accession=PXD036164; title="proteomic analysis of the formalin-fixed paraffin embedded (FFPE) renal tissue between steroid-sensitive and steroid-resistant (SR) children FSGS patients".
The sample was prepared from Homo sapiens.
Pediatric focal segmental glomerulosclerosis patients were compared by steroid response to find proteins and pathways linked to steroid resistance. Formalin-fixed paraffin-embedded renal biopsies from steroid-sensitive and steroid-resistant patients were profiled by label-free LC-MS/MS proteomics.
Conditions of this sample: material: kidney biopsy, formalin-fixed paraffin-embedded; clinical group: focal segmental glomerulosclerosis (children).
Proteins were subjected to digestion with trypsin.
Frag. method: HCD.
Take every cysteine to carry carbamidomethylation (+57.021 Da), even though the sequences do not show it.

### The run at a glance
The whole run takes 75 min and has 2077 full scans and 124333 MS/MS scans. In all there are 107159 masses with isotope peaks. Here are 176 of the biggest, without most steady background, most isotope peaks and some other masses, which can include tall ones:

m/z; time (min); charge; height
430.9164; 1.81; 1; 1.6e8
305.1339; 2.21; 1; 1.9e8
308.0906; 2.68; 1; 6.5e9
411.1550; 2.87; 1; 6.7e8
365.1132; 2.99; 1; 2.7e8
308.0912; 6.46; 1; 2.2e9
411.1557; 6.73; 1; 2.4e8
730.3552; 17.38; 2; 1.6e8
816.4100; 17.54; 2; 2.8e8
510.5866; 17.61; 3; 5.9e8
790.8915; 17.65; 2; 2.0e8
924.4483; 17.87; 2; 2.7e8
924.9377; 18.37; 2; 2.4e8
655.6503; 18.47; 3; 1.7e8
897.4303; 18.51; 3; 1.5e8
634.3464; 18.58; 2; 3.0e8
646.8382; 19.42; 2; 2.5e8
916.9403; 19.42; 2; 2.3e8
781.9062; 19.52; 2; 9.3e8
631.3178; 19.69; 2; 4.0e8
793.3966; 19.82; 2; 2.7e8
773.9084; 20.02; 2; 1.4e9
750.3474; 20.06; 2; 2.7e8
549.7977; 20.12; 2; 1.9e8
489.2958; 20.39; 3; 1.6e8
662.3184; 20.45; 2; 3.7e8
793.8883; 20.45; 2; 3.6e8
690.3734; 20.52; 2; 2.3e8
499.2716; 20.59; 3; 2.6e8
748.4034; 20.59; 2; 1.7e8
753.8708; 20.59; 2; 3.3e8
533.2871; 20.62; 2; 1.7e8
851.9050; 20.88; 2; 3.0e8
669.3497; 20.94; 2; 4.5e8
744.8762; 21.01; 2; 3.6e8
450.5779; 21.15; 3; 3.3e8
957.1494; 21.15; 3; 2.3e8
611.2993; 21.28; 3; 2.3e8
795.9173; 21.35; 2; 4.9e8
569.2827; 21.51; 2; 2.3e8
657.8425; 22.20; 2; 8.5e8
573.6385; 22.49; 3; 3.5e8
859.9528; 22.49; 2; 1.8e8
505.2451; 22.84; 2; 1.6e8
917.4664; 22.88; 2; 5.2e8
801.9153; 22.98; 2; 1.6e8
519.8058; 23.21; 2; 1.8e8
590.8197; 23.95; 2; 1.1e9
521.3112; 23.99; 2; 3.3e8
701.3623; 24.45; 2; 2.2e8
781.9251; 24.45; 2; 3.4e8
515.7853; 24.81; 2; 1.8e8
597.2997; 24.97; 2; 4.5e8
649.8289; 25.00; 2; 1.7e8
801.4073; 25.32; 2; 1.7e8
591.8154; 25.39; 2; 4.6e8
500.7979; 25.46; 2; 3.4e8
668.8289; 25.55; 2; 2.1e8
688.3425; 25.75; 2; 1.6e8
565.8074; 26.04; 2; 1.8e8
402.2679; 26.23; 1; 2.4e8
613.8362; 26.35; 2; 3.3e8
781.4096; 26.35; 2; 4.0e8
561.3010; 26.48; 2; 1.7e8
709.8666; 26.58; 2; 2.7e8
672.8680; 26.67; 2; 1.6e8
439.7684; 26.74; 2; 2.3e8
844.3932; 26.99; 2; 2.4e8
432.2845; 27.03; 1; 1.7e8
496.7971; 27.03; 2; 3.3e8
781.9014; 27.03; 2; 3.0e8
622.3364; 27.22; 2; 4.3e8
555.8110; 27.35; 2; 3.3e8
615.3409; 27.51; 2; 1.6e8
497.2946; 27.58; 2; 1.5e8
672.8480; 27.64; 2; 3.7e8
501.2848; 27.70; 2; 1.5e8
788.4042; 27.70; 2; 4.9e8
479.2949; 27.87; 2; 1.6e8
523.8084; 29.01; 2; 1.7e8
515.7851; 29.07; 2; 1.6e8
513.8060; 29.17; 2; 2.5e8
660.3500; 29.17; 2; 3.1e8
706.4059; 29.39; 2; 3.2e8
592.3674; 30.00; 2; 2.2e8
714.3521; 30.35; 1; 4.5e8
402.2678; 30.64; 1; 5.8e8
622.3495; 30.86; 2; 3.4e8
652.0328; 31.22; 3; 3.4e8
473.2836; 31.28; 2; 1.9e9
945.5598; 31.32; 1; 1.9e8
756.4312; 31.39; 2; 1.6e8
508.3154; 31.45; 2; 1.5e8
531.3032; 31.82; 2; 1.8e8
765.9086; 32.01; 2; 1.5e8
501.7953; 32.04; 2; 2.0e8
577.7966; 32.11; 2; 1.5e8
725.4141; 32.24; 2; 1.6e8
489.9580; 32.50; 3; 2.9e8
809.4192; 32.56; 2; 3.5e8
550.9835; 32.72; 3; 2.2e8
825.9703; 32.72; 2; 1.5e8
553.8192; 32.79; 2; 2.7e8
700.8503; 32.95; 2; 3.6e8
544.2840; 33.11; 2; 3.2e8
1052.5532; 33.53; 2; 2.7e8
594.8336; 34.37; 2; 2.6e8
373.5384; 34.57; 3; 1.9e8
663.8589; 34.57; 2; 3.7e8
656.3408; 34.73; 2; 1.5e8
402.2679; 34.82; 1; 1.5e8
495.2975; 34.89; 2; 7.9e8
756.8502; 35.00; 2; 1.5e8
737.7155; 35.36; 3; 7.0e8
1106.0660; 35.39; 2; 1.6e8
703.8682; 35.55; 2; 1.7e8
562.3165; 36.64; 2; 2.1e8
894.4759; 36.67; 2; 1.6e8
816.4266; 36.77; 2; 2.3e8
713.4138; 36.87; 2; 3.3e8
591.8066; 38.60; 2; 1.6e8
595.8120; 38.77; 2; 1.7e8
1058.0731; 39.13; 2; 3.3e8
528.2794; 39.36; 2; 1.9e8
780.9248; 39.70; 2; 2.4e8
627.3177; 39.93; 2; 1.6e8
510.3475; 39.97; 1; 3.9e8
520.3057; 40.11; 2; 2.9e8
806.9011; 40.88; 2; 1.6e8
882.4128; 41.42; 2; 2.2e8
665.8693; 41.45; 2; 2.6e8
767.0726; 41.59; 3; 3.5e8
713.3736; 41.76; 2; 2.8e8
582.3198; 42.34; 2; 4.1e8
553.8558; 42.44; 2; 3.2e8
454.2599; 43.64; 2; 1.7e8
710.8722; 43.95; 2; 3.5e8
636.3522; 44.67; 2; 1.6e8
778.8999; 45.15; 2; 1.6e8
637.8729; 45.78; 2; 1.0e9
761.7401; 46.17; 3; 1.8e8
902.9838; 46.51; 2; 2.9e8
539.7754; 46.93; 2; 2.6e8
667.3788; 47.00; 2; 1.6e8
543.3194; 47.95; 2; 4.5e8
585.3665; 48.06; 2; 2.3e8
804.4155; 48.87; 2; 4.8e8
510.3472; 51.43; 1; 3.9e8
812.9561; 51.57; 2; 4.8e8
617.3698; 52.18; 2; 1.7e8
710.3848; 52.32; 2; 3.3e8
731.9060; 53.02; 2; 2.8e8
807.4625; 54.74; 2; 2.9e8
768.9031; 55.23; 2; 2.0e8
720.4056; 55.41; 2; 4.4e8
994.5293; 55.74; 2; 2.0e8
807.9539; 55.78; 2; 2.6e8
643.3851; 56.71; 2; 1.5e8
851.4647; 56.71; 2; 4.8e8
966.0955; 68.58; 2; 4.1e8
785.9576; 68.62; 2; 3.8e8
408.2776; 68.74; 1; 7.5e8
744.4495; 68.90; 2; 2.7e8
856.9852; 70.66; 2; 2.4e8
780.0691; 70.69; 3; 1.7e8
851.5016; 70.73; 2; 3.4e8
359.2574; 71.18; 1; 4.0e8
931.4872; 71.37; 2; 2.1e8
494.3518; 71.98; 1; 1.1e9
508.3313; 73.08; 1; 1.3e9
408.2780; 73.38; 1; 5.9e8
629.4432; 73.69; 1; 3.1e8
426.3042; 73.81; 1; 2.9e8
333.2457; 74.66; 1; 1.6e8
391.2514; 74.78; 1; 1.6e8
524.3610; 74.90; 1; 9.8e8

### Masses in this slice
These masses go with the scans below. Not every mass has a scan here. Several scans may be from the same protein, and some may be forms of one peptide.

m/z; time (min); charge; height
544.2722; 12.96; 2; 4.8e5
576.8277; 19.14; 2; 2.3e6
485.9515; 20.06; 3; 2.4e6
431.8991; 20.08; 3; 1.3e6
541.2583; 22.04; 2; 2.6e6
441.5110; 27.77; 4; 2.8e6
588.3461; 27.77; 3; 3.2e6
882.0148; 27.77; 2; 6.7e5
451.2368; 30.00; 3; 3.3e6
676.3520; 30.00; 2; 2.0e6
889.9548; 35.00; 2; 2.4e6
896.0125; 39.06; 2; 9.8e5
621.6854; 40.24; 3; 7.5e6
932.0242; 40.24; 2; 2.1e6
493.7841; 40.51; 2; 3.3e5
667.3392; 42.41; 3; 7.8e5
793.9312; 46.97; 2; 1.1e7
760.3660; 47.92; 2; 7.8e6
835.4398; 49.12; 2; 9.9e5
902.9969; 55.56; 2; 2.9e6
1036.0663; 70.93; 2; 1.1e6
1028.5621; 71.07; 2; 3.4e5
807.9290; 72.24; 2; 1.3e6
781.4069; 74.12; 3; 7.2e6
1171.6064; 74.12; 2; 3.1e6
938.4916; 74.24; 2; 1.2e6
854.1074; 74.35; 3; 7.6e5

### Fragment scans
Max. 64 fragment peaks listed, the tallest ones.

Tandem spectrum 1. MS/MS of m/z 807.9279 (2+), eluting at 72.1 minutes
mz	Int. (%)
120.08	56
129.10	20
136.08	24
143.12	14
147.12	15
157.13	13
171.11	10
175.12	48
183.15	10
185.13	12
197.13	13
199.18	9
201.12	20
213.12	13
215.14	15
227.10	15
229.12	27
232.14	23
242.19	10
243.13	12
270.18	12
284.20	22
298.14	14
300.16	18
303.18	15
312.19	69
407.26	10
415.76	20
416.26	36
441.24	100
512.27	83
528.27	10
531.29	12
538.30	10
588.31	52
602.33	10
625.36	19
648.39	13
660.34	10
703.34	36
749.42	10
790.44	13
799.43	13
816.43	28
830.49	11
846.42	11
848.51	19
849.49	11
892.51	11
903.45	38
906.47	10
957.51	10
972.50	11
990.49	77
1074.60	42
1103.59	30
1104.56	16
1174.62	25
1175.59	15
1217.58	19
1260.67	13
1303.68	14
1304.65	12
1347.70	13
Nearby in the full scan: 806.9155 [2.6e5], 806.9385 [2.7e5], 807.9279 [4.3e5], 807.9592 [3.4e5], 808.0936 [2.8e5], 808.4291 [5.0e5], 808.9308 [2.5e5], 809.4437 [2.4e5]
Assignment: (+27.99)-LAVEALSSLDGDLAGR
Certainty: 90%
Fragment matches: internal AV-CO 143.12; internal AV 171.11; y1 175.12; a2 185.13; internal LS 201.12; b2 213.12; internal VE 229.12; y2 232.14; a3 284.20; internal AVE 300.16; y3 303.18; b3 312.19; y4 416.26; b4 441.24; b5 512.27; y5 531.29; y6 588.31; b6 625.36; y7 703.34; b8 799.43; y8 816.43; y9 903.45; y10 990.49; y11 1103.59; y12 1174.62; y13 1303.68

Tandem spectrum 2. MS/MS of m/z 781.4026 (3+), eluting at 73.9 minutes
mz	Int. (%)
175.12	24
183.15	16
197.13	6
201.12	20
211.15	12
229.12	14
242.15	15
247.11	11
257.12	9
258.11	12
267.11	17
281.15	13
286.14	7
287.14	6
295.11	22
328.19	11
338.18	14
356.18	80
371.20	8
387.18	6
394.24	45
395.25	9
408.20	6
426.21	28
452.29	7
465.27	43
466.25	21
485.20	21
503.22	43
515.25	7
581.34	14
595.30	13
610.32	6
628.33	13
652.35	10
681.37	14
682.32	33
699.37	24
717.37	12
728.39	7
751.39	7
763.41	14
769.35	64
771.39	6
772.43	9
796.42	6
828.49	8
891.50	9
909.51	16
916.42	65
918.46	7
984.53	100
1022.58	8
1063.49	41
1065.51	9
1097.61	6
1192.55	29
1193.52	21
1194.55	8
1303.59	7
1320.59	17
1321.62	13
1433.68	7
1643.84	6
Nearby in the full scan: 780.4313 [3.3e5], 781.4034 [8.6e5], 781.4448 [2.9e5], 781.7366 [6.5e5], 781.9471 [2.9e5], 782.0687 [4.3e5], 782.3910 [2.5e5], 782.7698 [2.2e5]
Assignment: DLGTQLAPIIQEFFSSEQYR
Certainty: 99%
Fragment matches: y1 175.12; a2 201.12; b2 229.12; b3 286.14; internal GTQ 287.14; y2 338.18; internal IQE 371.20; b4 387.18; internal PIIQ 452.29; b5 515.25; b6-H2O 610.32; b6 628.33; b7-H2O 681.37; y5 682.32; b7 699.37; y6 769.35; b8 796.42; b9-H2O 891.50; b9 909.51; y7 916.42; b10 1022.58; y8 1063.49; y9 1192.55; y10 1320.59; y11 1433.68; y13 1643.84

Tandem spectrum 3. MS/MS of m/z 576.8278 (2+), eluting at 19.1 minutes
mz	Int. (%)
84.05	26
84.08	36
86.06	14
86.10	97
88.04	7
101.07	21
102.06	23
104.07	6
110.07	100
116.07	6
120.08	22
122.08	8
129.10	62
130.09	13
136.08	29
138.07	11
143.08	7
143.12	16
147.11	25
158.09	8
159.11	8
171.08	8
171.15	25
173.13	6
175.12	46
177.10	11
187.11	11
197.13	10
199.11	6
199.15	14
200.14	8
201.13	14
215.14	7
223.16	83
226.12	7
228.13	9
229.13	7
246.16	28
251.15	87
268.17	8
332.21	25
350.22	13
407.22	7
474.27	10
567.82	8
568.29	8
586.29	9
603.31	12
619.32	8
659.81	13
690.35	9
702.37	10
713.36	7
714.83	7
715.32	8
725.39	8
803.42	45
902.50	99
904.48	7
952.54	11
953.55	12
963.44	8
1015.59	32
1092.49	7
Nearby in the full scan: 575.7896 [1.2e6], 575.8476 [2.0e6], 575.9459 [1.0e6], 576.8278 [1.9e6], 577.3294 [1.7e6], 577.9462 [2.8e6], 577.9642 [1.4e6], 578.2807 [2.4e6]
Assignment: HLVTVEVEAR
Certainty: 99%
Fragment matches: imm(E-H2O) 84.05; imm(L/I) 86.10; imm(E) 102.06; imm(H) 110.07; y1-NH3 158.09; internal VT-CO 173.13; y1 175.12; internal VT 201.13; a2 223.16; y2-NH3 229.13; y2 246.16; b2 251.15; b3-H2O 332.21; b3 350.22; y4 474.27; prec-H2O(2+) 567.82; y5-NH3 586.29; y5 603.31; y6 702.37; y7 803.42; y8 902.50; y9 1015.59

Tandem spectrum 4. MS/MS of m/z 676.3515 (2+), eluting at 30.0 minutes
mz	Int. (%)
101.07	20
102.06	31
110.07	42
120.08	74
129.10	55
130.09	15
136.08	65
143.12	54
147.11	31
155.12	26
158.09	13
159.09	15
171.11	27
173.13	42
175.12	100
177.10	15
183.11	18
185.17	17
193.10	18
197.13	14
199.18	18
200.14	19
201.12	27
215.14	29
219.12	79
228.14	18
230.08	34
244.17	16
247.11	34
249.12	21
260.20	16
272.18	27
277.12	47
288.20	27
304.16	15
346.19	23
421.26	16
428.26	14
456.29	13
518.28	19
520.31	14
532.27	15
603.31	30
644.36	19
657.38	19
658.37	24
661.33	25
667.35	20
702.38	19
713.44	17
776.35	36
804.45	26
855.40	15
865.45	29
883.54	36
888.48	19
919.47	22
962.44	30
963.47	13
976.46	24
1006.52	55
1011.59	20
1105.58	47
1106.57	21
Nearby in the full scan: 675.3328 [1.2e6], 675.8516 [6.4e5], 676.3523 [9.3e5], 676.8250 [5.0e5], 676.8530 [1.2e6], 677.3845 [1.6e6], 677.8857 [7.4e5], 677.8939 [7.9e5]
Assignment: M(+15.99)VVSDFHVFVR
Certainty: 99%
Fragment matches: imm(H) 110.07; imm(F) 120.08; y1-NH3 158.09; y1 175.12; b2-CH4SO 183.11; a2 219.12; b2 247.11; b3 346.19; y3 421.26; y5 657.38; prec-H2O(2+) 667.35; y6 804.45; y7 919.47; y8 1006.52; y9 1105.58
Apparently also in the isolation window: QGHFYGETAAVYVAVEER (3+, m/z 676.00): y2 304.16; y4 532.27; y5 603.31; y6 702.38; y7 865.45

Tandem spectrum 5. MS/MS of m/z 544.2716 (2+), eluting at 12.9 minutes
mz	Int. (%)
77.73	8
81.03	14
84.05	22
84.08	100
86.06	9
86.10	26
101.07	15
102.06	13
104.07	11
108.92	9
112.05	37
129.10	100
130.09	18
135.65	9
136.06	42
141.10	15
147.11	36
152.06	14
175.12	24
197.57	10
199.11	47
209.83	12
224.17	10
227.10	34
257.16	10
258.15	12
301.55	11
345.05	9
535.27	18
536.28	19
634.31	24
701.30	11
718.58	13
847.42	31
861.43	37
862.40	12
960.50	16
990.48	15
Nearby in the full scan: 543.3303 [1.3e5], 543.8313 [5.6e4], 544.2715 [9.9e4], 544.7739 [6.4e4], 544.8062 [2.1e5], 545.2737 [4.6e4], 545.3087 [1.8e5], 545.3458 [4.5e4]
Assignment: unknown

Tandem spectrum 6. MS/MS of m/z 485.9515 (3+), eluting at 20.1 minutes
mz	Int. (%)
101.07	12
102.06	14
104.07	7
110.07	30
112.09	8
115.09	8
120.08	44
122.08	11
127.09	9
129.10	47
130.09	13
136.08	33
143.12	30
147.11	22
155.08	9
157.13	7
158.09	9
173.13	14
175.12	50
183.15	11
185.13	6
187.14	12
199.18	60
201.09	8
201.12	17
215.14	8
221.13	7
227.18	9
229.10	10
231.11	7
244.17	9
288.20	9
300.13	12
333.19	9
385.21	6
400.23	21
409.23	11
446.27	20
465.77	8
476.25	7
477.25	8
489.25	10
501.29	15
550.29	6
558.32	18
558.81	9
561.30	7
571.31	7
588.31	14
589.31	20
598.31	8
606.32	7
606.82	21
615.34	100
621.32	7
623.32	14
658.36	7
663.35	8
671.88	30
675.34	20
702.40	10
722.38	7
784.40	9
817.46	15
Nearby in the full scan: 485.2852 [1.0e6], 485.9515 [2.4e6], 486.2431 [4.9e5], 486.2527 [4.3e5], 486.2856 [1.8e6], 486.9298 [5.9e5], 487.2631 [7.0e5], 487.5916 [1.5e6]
Assignment: LINNAIK(+14.02)NDLASR
Certainty: 90%
Fragment matches: imm(R-NH3) 112.09; internal AI-CO 157.13; y1-NH3 158.09; y1 175.12; internal AI 185.13; a2 199.18; b2 227.18; internal NNA 300.13; y3 333.19; y7-H2O(2+) 400.23; y7(2+) 409.23; y4 446.27; y8(2+) 465.77; y9(2+) 501.29; y10(2+) 558.32; y5 561.30; y11-H2O(2+) 606.32; y11-NH3(2+) 606.82; y11(2+) 615.34; y12-NH3(2+) 663.35; y12(2+) 671.88; y6 675.34; y7 817.46

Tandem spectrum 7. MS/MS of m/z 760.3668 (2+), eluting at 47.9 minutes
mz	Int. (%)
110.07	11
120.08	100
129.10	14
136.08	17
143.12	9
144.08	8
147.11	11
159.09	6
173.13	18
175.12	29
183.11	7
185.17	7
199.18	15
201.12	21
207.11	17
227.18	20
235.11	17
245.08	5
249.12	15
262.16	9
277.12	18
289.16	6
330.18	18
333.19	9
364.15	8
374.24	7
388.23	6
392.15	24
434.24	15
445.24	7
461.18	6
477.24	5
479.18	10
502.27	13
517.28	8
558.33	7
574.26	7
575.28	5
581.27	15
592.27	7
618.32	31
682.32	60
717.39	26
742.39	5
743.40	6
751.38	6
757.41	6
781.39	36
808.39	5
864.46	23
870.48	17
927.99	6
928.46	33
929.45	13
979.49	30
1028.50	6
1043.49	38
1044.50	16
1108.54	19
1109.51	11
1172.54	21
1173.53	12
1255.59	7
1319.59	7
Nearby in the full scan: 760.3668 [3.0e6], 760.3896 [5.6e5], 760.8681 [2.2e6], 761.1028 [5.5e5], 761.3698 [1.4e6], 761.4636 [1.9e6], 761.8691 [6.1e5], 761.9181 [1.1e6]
Assignment: LSFEDFVTM(+15.99)TASR
Certainty: 99%
Fragment matches: imm(F) 120.08; a2 173.13; y1 175.12; b2-H2O 183.11; b2 201.12; internal SF-CO 207.11; internal SF 235.11; internal ED 245.08; internal FE-CO 249.12; y2 262.16; internal FE 277.12; b3-H2O 330.18; y3 333.19; internal SFE 364.15; internal FED 392.15; y4 434.24; b4 477.24; internal SFED 479.18; y5-CH4SO 517.28; b5-H2O 574.26; y5 581.27; b5 592.27; y6-CH4SO 618.32; y6 682.32; y7-CH4SO 717.39; y7 781.39; y8-CH4SO 864.46; y8 928.46; y9-CH4SO 979.49; y9 1043.49; y10-CH4SO 1108.54; y10 1172.54; y11 1319.59

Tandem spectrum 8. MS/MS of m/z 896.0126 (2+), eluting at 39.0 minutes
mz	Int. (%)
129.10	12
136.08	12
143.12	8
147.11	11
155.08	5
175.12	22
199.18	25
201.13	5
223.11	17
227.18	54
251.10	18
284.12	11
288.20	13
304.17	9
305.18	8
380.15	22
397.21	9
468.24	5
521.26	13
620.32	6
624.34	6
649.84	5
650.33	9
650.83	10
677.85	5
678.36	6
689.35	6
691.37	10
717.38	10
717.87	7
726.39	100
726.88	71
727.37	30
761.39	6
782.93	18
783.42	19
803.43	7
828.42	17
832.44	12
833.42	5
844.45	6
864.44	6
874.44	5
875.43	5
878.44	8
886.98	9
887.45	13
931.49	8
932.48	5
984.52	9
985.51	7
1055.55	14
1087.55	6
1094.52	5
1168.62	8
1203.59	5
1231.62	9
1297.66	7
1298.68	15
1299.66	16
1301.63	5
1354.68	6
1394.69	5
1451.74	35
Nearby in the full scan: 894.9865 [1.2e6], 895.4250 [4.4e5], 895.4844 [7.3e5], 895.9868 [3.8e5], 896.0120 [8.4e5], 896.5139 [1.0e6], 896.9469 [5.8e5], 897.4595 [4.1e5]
Assignment: LLLPGELAK(+27.99)HAVSEGTK
Certainty: 90%
Fragment matches: y1-H2O 129.10; y1 147.11; internal PG 155.08; a2 199.18; b2 227.18; internal PGE 284.12; y3 305.18; internal LPGE 397.21; internal PGELA 468.24; y5 521.26; y6 620.32; internal PGELAK(+27.99) 624.34; y13(2+) 677.85; y13(2+) iso1 678.36; y7 691.37; y14-H2O(2+) 717.38; y14-NH3(2+) 717.87; y14(2+) 726.39; y15(2+) 782.93; y15(2+) iso1 783.42; y8 828.42; y9 984.52; y10 1055.55; y11 1168.62; y12 1297.66; y13 1354.68; y14 1451.74

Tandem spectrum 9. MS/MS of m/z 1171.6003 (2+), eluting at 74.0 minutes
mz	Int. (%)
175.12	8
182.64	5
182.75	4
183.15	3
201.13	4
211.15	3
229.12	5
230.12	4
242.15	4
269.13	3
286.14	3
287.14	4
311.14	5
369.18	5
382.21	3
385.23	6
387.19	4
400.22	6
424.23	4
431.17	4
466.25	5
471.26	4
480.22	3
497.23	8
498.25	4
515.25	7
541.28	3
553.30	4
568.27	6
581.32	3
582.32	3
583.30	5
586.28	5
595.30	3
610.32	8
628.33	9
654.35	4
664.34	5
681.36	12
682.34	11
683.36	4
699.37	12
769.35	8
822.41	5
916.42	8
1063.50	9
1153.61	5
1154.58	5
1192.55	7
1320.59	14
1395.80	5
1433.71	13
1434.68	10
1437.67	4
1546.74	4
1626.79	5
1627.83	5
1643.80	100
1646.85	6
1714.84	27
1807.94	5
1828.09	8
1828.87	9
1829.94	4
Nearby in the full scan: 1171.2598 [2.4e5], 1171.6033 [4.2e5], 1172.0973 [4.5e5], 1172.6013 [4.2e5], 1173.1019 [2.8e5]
Same neutral mass as scan 2, in a different charge state and at about the same time. Shared peaks include that scan's b6, b7, y1, y6, y7, y8, y9 and y10.
Assignment: DLGTQLAPIIQEFFSSEQYR
Certainty: 99%
Fragment matches: y1 175.12; internal PI-CO 183.15; a2 201.13; internal PI 211.15; b2 229.12; internal TQ 230.12; internal QL 242.15; internal GTQ-H2O 269.13; b3 286.14; internal GTQ 287.14; b4-H2O 369.18; b4 387.19; internal LGTQ 400.22; y3 466.25; b5-H2O 497.23; b5 515.25; b6-H2O 610.32; b6 628.33; b7-H2O 681.36; b7-NH3 682.34; b7 699.37; y6 769.35; y13(2+) 822.41; y7 916.42; y8 1063.50; y9 1192.55; y10 1320.59; y12 1546.74; y13-NH3 1626.79; y13 1643.80; y14 1714.84

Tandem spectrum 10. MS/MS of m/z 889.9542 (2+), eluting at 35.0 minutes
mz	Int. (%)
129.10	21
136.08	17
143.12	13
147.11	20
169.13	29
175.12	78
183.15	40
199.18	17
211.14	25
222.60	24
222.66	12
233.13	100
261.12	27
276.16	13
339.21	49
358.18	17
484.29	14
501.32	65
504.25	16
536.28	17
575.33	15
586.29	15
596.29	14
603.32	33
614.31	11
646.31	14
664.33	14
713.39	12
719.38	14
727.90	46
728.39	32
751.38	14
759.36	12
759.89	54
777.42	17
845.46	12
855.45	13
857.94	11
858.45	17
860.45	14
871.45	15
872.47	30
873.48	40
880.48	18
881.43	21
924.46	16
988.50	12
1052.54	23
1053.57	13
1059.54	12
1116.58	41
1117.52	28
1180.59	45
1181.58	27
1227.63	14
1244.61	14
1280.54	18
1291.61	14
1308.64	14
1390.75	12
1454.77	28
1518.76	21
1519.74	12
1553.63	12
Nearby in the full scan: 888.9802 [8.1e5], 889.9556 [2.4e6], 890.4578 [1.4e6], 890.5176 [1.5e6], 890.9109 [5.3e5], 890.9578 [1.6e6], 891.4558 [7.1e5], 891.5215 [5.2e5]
Assignment: M(+15.99)LPLQGAQMLQM(+31.99)LEK
Certainty: 70%
Lower-ranked matches: M(+15.99)LPLQGAQM(+31.99)LQMLEK 15%
The peaks do not settle the modification site.
Fragment matches, assuming the first: y1-H2O 129.10; y1 147.11; a2 233.13; b2 261.12; y2 276.16; internal PLQ 339.21; b3 358.18; y11-NH3(2+) 646.31; y13-NH3(2+) 751.38; y13(2+) 759.89; b8 855.45; prec-NH3(2+) 881.43; y7 924.46; y10 1180.59; b11 1227.63; y11-NH3 1291.61; y11 1308.64; y13 1518.76

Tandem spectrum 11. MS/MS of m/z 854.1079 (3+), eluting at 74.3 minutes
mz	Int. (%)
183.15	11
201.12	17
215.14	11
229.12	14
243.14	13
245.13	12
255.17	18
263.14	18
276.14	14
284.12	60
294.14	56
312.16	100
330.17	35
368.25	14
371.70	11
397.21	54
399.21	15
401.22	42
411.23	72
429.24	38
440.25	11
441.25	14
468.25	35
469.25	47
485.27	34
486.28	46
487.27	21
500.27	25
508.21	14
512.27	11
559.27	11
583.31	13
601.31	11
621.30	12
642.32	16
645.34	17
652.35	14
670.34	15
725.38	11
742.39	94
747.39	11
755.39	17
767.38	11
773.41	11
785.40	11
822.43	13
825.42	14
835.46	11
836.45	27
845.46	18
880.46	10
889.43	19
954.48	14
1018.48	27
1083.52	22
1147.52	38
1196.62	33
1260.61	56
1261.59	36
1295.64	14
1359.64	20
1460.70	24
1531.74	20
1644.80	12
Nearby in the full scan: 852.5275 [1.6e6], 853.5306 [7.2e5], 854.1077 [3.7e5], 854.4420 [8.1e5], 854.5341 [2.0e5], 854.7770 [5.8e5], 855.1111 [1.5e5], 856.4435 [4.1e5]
Assignment: (+27.99)-LSTVASTDILATVLEEM(+15.99)PPFPER
Certainty: 90%
Fragment matches: a2 201.12; b2 229.12; internal PF 245.13; b3-H2O 312.16; b3 330.17; y6(2+) 371.70; y3 401.22; b4-H2O 411.23; b4 429.24; b5 500.27; y5 645.34; b7-H2O 670.34; y6 742.39; y7 889.43; y8 1018.48; y9 1147.52; y10 1260.61; y11 1359.64; y12 1460.70; y13 1531.74; y14 1644.80

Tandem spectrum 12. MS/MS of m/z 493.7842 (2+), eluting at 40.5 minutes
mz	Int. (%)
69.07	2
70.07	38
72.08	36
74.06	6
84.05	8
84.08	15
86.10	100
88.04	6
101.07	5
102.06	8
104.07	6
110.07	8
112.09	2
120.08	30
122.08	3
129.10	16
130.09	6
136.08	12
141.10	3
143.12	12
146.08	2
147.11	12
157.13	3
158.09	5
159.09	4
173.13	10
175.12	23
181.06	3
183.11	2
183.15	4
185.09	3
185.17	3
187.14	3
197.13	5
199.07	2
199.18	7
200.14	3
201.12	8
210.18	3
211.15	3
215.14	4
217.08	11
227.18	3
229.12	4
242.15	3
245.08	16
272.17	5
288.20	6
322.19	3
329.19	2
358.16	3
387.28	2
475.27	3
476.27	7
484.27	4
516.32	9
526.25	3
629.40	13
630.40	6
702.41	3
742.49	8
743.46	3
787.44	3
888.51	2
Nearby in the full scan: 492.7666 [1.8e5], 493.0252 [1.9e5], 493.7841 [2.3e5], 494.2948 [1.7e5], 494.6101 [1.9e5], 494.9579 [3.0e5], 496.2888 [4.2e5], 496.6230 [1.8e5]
Assignment: DELLQ(+0.98)VLR
Certainty: 99%
Fragment matches: imm(V) 72.08; imm(E-H2O) 84.05; imm(L/I) 86.10; a1 88.04; imm(E) 102.06; imm(R-NH3) 112.09; y1-NH3 158.09; y1 175.12; internal LL-CO 199.18; a2 217.08; internal LL 227.18; b2 245.08; y2 288.20; y3 387.28; y4 516.32; y5 629.40; y6 742.49

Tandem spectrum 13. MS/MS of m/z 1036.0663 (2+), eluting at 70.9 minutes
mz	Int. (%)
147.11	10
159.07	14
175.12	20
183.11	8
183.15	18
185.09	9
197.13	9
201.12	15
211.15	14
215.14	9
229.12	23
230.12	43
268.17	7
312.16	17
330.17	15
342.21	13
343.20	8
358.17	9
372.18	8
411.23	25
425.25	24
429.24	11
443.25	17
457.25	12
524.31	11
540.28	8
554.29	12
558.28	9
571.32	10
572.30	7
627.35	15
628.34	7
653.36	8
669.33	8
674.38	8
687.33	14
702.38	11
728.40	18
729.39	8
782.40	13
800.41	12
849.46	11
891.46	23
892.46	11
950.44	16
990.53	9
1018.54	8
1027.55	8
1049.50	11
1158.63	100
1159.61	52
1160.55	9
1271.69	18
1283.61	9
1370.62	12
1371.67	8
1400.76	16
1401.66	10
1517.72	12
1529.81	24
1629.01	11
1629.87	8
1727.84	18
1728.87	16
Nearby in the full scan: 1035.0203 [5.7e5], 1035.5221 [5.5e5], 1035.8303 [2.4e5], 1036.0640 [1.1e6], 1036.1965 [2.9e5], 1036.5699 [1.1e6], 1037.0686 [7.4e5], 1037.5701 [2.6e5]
Assignment: IDLTVEELPAVYTGLFYK
Certainty: 99%
Fragment matches: y1 147.11; internal LP-CO 183.15; internal LT-H2O 197.13; a2 201.12; internal LP 211.15; internal LT 215.14; b2 229.12; internal PAV 268.17; internal DLT-H2O 312.16; internal DLT 330.17; b3 342.21; internal ELPA 411.23; b4-H2O 425.25; internal DLTV 429.24; b4 443.25; y3 457.25; b5-H2O 524.31; y5 627.35; b6-H2O 653.36; y6 728.40; b7-H2O 782.40; b7 800.41; y7 891.46; y8 990.53; prec-NH3(2+) 1027.55; y10 1158.63; y11 1271.69; y12 1400.76; y13 1529.81

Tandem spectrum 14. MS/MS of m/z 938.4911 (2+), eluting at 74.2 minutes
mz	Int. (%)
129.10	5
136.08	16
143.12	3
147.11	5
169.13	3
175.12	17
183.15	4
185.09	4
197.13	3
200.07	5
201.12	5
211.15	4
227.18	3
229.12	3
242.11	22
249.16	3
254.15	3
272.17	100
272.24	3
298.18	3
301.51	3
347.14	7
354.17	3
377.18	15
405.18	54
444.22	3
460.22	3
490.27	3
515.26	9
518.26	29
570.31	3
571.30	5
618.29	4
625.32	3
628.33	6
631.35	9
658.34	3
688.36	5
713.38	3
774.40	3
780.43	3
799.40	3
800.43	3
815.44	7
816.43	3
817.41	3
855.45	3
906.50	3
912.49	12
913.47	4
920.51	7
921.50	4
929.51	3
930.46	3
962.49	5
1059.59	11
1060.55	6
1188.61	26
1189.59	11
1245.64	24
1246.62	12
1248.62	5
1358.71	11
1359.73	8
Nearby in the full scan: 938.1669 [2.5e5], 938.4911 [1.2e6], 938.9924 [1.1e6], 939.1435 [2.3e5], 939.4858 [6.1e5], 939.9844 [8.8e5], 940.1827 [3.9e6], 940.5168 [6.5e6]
Assignment: (+27.99)-VGGYILGEFGNLIAGDPR
Certainty: 90%
Fragment matches: imm(Y) 136.08; y1 175.12; b2 185.09; internal IL 227.18; b3 242.11; y2 272.17; a4 377.18; b4 405.18; y4 444.22; a5 490.27; y5 515.26; b5 518.26; y6 628.33; b6 631.35; b7 688.36; b8-H2O 799.40; b8 817.41; y9 912.49; y11 1188.61; y12 1245.64; b12 1248.62; y13 1358.71

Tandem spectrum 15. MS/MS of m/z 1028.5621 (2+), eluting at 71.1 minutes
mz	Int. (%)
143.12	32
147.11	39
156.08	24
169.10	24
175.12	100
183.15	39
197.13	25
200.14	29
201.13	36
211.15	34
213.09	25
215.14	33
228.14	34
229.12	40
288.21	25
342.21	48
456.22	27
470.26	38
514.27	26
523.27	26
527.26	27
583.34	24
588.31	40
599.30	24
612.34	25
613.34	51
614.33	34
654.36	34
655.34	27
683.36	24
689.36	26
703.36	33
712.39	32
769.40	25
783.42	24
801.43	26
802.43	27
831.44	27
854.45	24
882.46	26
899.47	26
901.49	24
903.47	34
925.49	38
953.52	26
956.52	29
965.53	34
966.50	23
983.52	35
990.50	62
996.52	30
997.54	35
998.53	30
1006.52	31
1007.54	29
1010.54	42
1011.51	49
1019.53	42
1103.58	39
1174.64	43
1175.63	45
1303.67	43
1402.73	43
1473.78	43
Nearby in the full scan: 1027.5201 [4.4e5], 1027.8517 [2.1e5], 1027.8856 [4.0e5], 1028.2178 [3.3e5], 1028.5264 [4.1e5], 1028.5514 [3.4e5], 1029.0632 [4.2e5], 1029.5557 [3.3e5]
Assignment: AIEK(+27.99)LAVEALSSLDGDLAGR
Certainty: 35%
Fragment matches: y1 175.12; b4 470.26; y5-NH3 514.27; b5 583.34; y6 588.31; b12-NH3(2+) 612.34; y9 903.47; b9 953.52; y10 990.50; prec-H2O(2+) 1019.53; y11 1103.58; y13 1303.67; y14 1402.73; y15 1473.78

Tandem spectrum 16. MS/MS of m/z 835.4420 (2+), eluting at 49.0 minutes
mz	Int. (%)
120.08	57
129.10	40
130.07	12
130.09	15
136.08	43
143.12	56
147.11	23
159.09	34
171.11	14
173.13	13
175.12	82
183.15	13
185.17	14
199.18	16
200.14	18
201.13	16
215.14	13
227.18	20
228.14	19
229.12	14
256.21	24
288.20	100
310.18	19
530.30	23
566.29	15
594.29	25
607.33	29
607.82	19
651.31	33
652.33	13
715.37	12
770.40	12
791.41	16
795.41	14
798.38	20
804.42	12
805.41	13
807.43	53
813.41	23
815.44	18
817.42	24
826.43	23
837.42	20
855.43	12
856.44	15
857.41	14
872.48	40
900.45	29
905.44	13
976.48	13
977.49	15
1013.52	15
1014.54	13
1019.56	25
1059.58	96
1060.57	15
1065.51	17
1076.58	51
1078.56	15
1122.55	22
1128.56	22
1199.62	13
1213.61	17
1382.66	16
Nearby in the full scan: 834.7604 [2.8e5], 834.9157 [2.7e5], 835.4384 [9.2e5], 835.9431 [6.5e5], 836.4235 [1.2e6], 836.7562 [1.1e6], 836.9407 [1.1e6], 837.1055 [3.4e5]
Assignment: (+27.99)-VLSEHGFGPITTDIR
Certainty: 85%
Fragment matches: imm(F) 120.08; y1 175.12; y2 288.20; b3-H2O 310.18; b5 594.29; y11(2+) 607.33; b6 651.31; y13(2+) 715.37; b7 798.38; prec-H2O(2+) 826.43; y8 872.48; y9 1019.56; y10 1076.58; b13 1382.66

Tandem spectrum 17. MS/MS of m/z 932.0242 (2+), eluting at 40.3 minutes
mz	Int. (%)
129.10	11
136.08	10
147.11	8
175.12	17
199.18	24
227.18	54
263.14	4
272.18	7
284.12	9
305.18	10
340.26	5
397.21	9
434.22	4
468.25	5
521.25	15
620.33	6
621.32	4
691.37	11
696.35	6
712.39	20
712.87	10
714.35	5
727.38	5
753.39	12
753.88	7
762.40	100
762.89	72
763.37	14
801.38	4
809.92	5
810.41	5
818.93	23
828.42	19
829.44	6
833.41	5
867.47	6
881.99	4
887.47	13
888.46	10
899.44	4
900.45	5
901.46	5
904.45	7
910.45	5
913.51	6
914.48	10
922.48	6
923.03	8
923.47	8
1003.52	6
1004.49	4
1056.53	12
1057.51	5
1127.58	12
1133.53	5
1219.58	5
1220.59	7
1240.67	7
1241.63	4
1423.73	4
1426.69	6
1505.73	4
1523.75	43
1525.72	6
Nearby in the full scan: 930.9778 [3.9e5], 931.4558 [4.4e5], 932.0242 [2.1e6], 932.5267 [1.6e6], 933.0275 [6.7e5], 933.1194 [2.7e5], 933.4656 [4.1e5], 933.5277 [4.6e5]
Against scan 8, the neutral mass is about 72.02 Da heavier. Shared peaks include scan 8's b2, y1, y3, y5, y6, y7 and y8. Moved by the same mass: scan 8's y9 to 1056.53, y10 to 1127.58, y11 to 1240.67, y13 to 1426.69, y14 to 1523.75.
Assignment: LLLPGELAK(+100.02)HAVSEGTK
Certainty: 90%
Fragment matches: y1-H2O 129.10; y1 147.11; a2 199.18; b2 227.18; internal PGE 284.12; y3 305.18; b3 340.26; internal LPGE 397.21; y4 434.22; internal PGELA 468.25; y5 521.25; y6 620.33; y7 691.37; y14-H2O(2+) 753.39; y14-NH3(2+) 753.88; y14(2+) 762.40; y15-H2O(2+) 809.92; y8-H2O 810.41; y15(2+) 818.93; y8 828.42; y9 1056.53; y10 1127.58; y11 1240.67; y13 1426.69; y14 1523.75

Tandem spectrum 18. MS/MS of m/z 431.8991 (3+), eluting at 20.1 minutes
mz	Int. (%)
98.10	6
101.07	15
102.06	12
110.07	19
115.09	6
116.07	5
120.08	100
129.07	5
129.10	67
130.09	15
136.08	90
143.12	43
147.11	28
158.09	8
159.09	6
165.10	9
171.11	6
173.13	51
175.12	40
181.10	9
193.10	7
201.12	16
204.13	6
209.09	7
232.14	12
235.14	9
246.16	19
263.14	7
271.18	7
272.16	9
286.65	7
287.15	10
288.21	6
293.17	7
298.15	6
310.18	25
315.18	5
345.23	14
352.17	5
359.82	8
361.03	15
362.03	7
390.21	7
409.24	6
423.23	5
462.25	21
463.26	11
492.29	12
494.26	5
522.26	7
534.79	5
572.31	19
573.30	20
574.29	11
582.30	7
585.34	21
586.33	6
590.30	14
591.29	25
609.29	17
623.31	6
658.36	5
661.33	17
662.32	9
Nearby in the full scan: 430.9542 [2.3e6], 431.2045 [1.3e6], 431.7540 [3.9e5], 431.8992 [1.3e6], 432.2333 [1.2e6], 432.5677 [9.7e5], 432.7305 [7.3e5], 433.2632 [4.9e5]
Assignment: K(+14.02)ESYSIYVYK
Certainty: 90%
Fragment matches: imm(E) 102.06; y1-H2O 129.10; y1-NH3 130.09; imm(Y) 136.08; y1 147.11; b2 272.16; y4(2+) 286.65; y2 310.18; y3 409.24; internal SIYV 463.26; a4 494.26; b4 522.26; y4 572.31; b9(2+) 574.29; b5 609.29

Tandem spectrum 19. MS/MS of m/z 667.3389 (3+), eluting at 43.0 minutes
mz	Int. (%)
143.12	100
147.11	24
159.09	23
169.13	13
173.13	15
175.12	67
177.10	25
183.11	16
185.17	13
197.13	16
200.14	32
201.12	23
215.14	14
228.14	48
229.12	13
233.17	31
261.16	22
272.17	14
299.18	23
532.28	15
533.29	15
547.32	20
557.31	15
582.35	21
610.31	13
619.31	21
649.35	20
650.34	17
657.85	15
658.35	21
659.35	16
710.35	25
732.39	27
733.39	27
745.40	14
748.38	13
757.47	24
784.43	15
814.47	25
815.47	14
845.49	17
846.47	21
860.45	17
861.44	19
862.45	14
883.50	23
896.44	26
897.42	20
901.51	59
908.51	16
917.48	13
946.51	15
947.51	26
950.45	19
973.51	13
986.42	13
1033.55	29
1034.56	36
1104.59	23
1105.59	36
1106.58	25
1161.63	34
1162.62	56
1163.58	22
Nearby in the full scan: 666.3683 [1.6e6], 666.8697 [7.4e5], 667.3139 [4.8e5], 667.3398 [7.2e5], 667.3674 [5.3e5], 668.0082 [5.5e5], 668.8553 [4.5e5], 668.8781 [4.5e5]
Assignment: YGM(+15.99)TEIGM(+15.99)ALSGPLTTAVR
Certainty: 90%
Fragment matches: y1 175.12; y5 547.32; y7 757.47; y8 814.47; y9-H2O 883.50; y9 901.51

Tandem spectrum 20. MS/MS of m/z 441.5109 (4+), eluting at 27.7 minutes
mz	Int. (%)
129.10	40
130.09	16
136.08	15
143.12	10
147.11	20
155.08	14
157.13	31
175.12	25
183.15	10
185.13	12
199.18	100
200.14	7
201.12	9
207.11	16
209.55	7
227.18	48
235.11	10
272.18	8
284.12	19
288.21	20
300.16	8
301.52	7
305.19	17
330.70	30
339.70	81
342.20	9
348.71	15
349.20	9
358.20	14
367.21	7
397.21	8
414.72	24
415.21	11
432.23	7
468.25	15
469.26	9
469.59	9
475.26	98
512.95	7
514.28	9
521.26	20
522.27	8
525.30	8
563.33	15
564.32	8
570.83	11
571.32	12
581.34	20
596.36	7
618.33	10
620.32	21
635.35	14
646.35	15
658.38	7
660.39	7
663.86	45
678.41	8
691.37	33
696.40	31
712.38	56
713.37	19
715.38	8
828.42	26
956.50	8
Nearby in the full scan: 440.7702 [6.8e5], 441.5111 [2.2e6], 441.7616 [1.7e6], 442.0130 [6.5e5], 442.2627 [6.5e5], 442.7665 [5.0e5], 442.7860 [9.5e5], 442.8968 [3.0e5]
Relative to scan 8, the neutral mass is about 28.00 Da lighter. Recurring here: scan 8's b2, y1, y3, y5, y6, y7 and y8. Shifted by that mass, divided by the ion's charge: scan 8's y9 to 956.50, y13(2+) to 663.86, y14(2+) to 712.38.
Assignment: LLLPGELAKHAVSEGTK
Certainty: 99%
Fragment matches: y1-H2O 129.10; y1-NH3 130.09; y1 147.11; internal PG 155.08; internal LA-CO 157.13; internal LA 185.13; a2 199.18; b2 227.18; internal PGE 284.12; internal GEL 300.16; y3 305.19; internal LPGE 397.21; y8(2+) 414.72; internal PGELA 468.25; y14(3+) 475.26; y15(3+) 512.95; y10(2+) 514.28; y5 521.26; b11-H2O(2+) 563.33; y11(2+) 570.83; y6 620.32; y12(2+) 635.35; y13(2+) 663.86; y7 691.37; y14(2+) 712.38; y8 828.42; y9 956.50

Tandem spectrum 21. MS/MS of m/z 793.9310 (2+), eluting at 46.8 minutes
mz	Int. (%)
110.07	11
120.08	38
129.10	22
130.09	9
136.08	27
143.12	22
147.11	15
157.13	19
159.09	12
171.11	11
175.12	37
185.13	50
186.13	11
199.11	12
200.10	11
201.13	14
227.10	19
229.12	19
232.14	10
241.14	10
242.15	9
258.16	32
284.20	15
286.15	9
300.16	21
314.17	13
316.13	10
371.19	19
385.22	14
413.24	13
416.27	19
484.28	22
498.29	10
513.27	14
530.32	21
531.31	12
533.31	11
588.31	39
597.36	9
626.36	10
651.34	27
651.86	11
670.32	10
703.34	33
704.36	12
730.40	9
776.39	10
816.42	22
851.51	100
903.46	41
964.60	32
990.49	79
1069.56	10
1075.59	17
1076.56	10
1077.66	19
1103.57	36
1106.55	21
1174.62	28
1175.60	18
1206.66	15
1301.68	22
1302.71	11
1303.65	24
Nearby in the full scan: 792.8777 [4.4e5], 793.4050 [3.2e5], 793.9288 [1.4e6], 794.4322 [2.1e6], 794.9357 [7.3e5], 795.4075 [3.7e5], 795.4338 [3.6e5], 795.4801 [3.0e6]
Against scan 1, the neutral mass is about 27.99 Da lighter. The peaks in common include that scan's y6, y7, y8, y9, y10, y11, y12 and y13. Shifted by that mass: scan 1's b2 to 185.13, b3 to 284.20, b4 to 413.24, b5 to 484.28, b6 to 597.36.
Assignment: LAVEALSSLDGDLAGR
Certainty: 99%
Fragment matches: a2 157.13; y1 175.12; b2 185.13; y2 232.14; internal LAG 242.15; b3 284.20; y3-NH3 286.15; internal AVE 300.16; internal EAL 314.17; internal AVEA 371.19; b4 413.24; y4 416.27; b5 484.28; y6 588.31; b6 597.36; y7 703.34; y8 816.42; y9 903.46; y10 990.49; y11 1103.57; y12 1174.62; y13 1303.65

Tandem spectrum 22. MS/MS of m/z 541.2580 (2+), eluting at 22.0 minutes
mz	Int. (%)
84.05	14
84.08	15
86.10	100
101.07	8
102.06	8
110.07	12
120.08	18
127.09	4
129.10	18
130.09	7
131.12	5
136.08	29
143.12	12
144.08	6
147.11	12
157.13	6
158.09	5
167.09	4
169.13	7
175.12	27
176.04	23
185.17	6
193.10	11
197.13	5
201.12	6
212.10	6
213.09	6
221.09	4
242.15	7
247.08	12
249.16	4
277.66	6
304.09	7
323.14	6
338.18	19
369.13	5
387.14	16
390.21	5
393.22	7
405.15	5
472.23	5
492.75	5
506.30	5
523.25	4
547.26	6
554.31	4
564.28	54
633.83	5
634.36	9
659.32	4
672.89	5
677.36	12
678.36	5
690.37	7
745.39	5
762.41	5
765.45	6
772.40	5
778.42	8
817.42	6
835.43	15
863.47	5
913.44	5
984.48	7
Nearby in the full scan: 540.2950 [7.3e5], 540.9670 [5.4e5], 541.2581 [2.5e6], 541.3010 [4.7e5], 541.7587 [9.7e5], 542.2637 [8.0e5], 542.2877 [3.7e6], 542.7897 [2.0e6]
Assignment: (+27.99)-M(+15.99)AGTLPEYR
Certainty: 90%
Fragment matches: imm(E-H2O) 84.05; imm(L/I) 86.10; imm(E) 102.06; imm(Y) 136.08; y1-NH3 158.09; y1 175.12; b1 176.04; b2 247.08; y2 338.18; b4-H2O 387.14; b4 405.15; y4-NH3 547.26; y4 564.28; y5 677.36; y6 778.42; y7 835.43

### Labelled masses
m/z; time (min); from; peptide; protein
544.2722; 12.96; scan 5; unknown; -
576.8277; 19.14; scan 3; HLVTVEVEAR; GFM2
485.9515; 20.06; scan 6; LINNAIK(+14.02)NDLASR; AP2A2 (or a close relative)
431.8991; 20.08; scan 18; K(+14.02)ESYSIYVYK; H2BC11 (or a close relative)
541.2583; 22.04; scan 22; (+27.99)-M(+15.99)AGTLPEYR; GLYAT
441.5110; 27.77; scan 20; LLLPGELAKHAVSEGTK; H2BC11 (or a close relative)
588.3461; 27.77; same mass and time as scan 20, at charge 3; LLLPGELAKHAVSEGTK; H2BC11 (or a close relative)
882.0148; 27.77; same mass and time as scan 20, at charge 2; LLLPGELAKHAVSEGTK; H2BC11 (or a close relative)
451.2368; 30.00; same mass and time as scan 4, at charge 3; M(+15.99)VVSDFHVFVR; MGLL
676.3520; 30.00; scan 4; M(+15.99)VVSDFHVFVR; MGLL
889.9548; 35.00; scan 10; M(+15.99)LPLQGAQMLQM(+31.99)LEK (site uncertain); GLYAT
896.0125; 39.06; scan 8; LLLPGELAK(+27.99)HAVSEGTK; H2BC11 (or a close relative)
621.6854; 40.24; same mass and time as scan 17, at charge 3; LLLPGELAK(+100.02)HAVSEGTK; H2BC11 (or a close relative)
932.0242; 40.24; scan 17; LLLPGELAK(+100.02)HAVSEGTK; H2BC11 (or a close relative)
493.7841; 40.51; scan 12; DELLQ(+0.98)VLR; CHP1
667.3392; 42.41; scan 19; YGM(+15.99)TEIGM(+15.99)ALSGPLTTAVR; ACSF3
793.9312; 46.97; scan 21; LAVEALSSLDGDLAGR; CKB
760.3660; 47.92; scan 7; LSFEDFVTM(+15.99)TASR; PEF1
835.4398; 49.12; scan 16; (+27.99)-VLSEHGFGPITTDIR; MSRA
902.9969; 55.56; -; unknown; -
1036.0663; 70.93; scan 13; IDLTVEELPAVYTGLFYK; NUDT6
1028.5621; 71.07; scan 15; AIEK(+27.99)LAVEALSSLDGDLAGR (only a guess); CKB, if the peptide is right
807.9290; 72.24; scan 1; (+27.99)-LAVEALSSLDGDLAGR; CKB
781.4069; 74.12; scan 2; DLGTQLAPIIQEFFSSEQYR; HAAO
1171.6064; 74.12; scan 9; DLGTQLAPIIQEFFSSEQYR; HAAO
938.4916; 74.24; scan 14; (+27.99)-VGGYILGEFGNLIAGDPR; AP2A2 (or a close relative)
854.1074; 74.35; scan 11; (+27.99)-LSTVASTDILATVLEEM(+15.99)PPFPER; AP2A2

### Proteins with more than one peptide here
- Scans 6, 11 and 14: 3 peptides of AP-2 complex subunit alpha-2 (AP2A2, O94973). These scans cover residues 111-123, 498-515 and 585-607 of its 939 residues. 2 of the peptides could also come from a close relative.
- Scans 8, 17, 18 and 20: 2 peptides of Histone H2B type 1-J (H2BC11, P06899). These scans cover residues 35-44 and 101-117 of its 126 residues. Each could also come from a close relative.
- Scans 10 and 22: 2 peptides of Glycine N-acyltransferase (GLYAT, Q6IB77). These scans cover residues 2-16 and 230-238 of its 296 residues.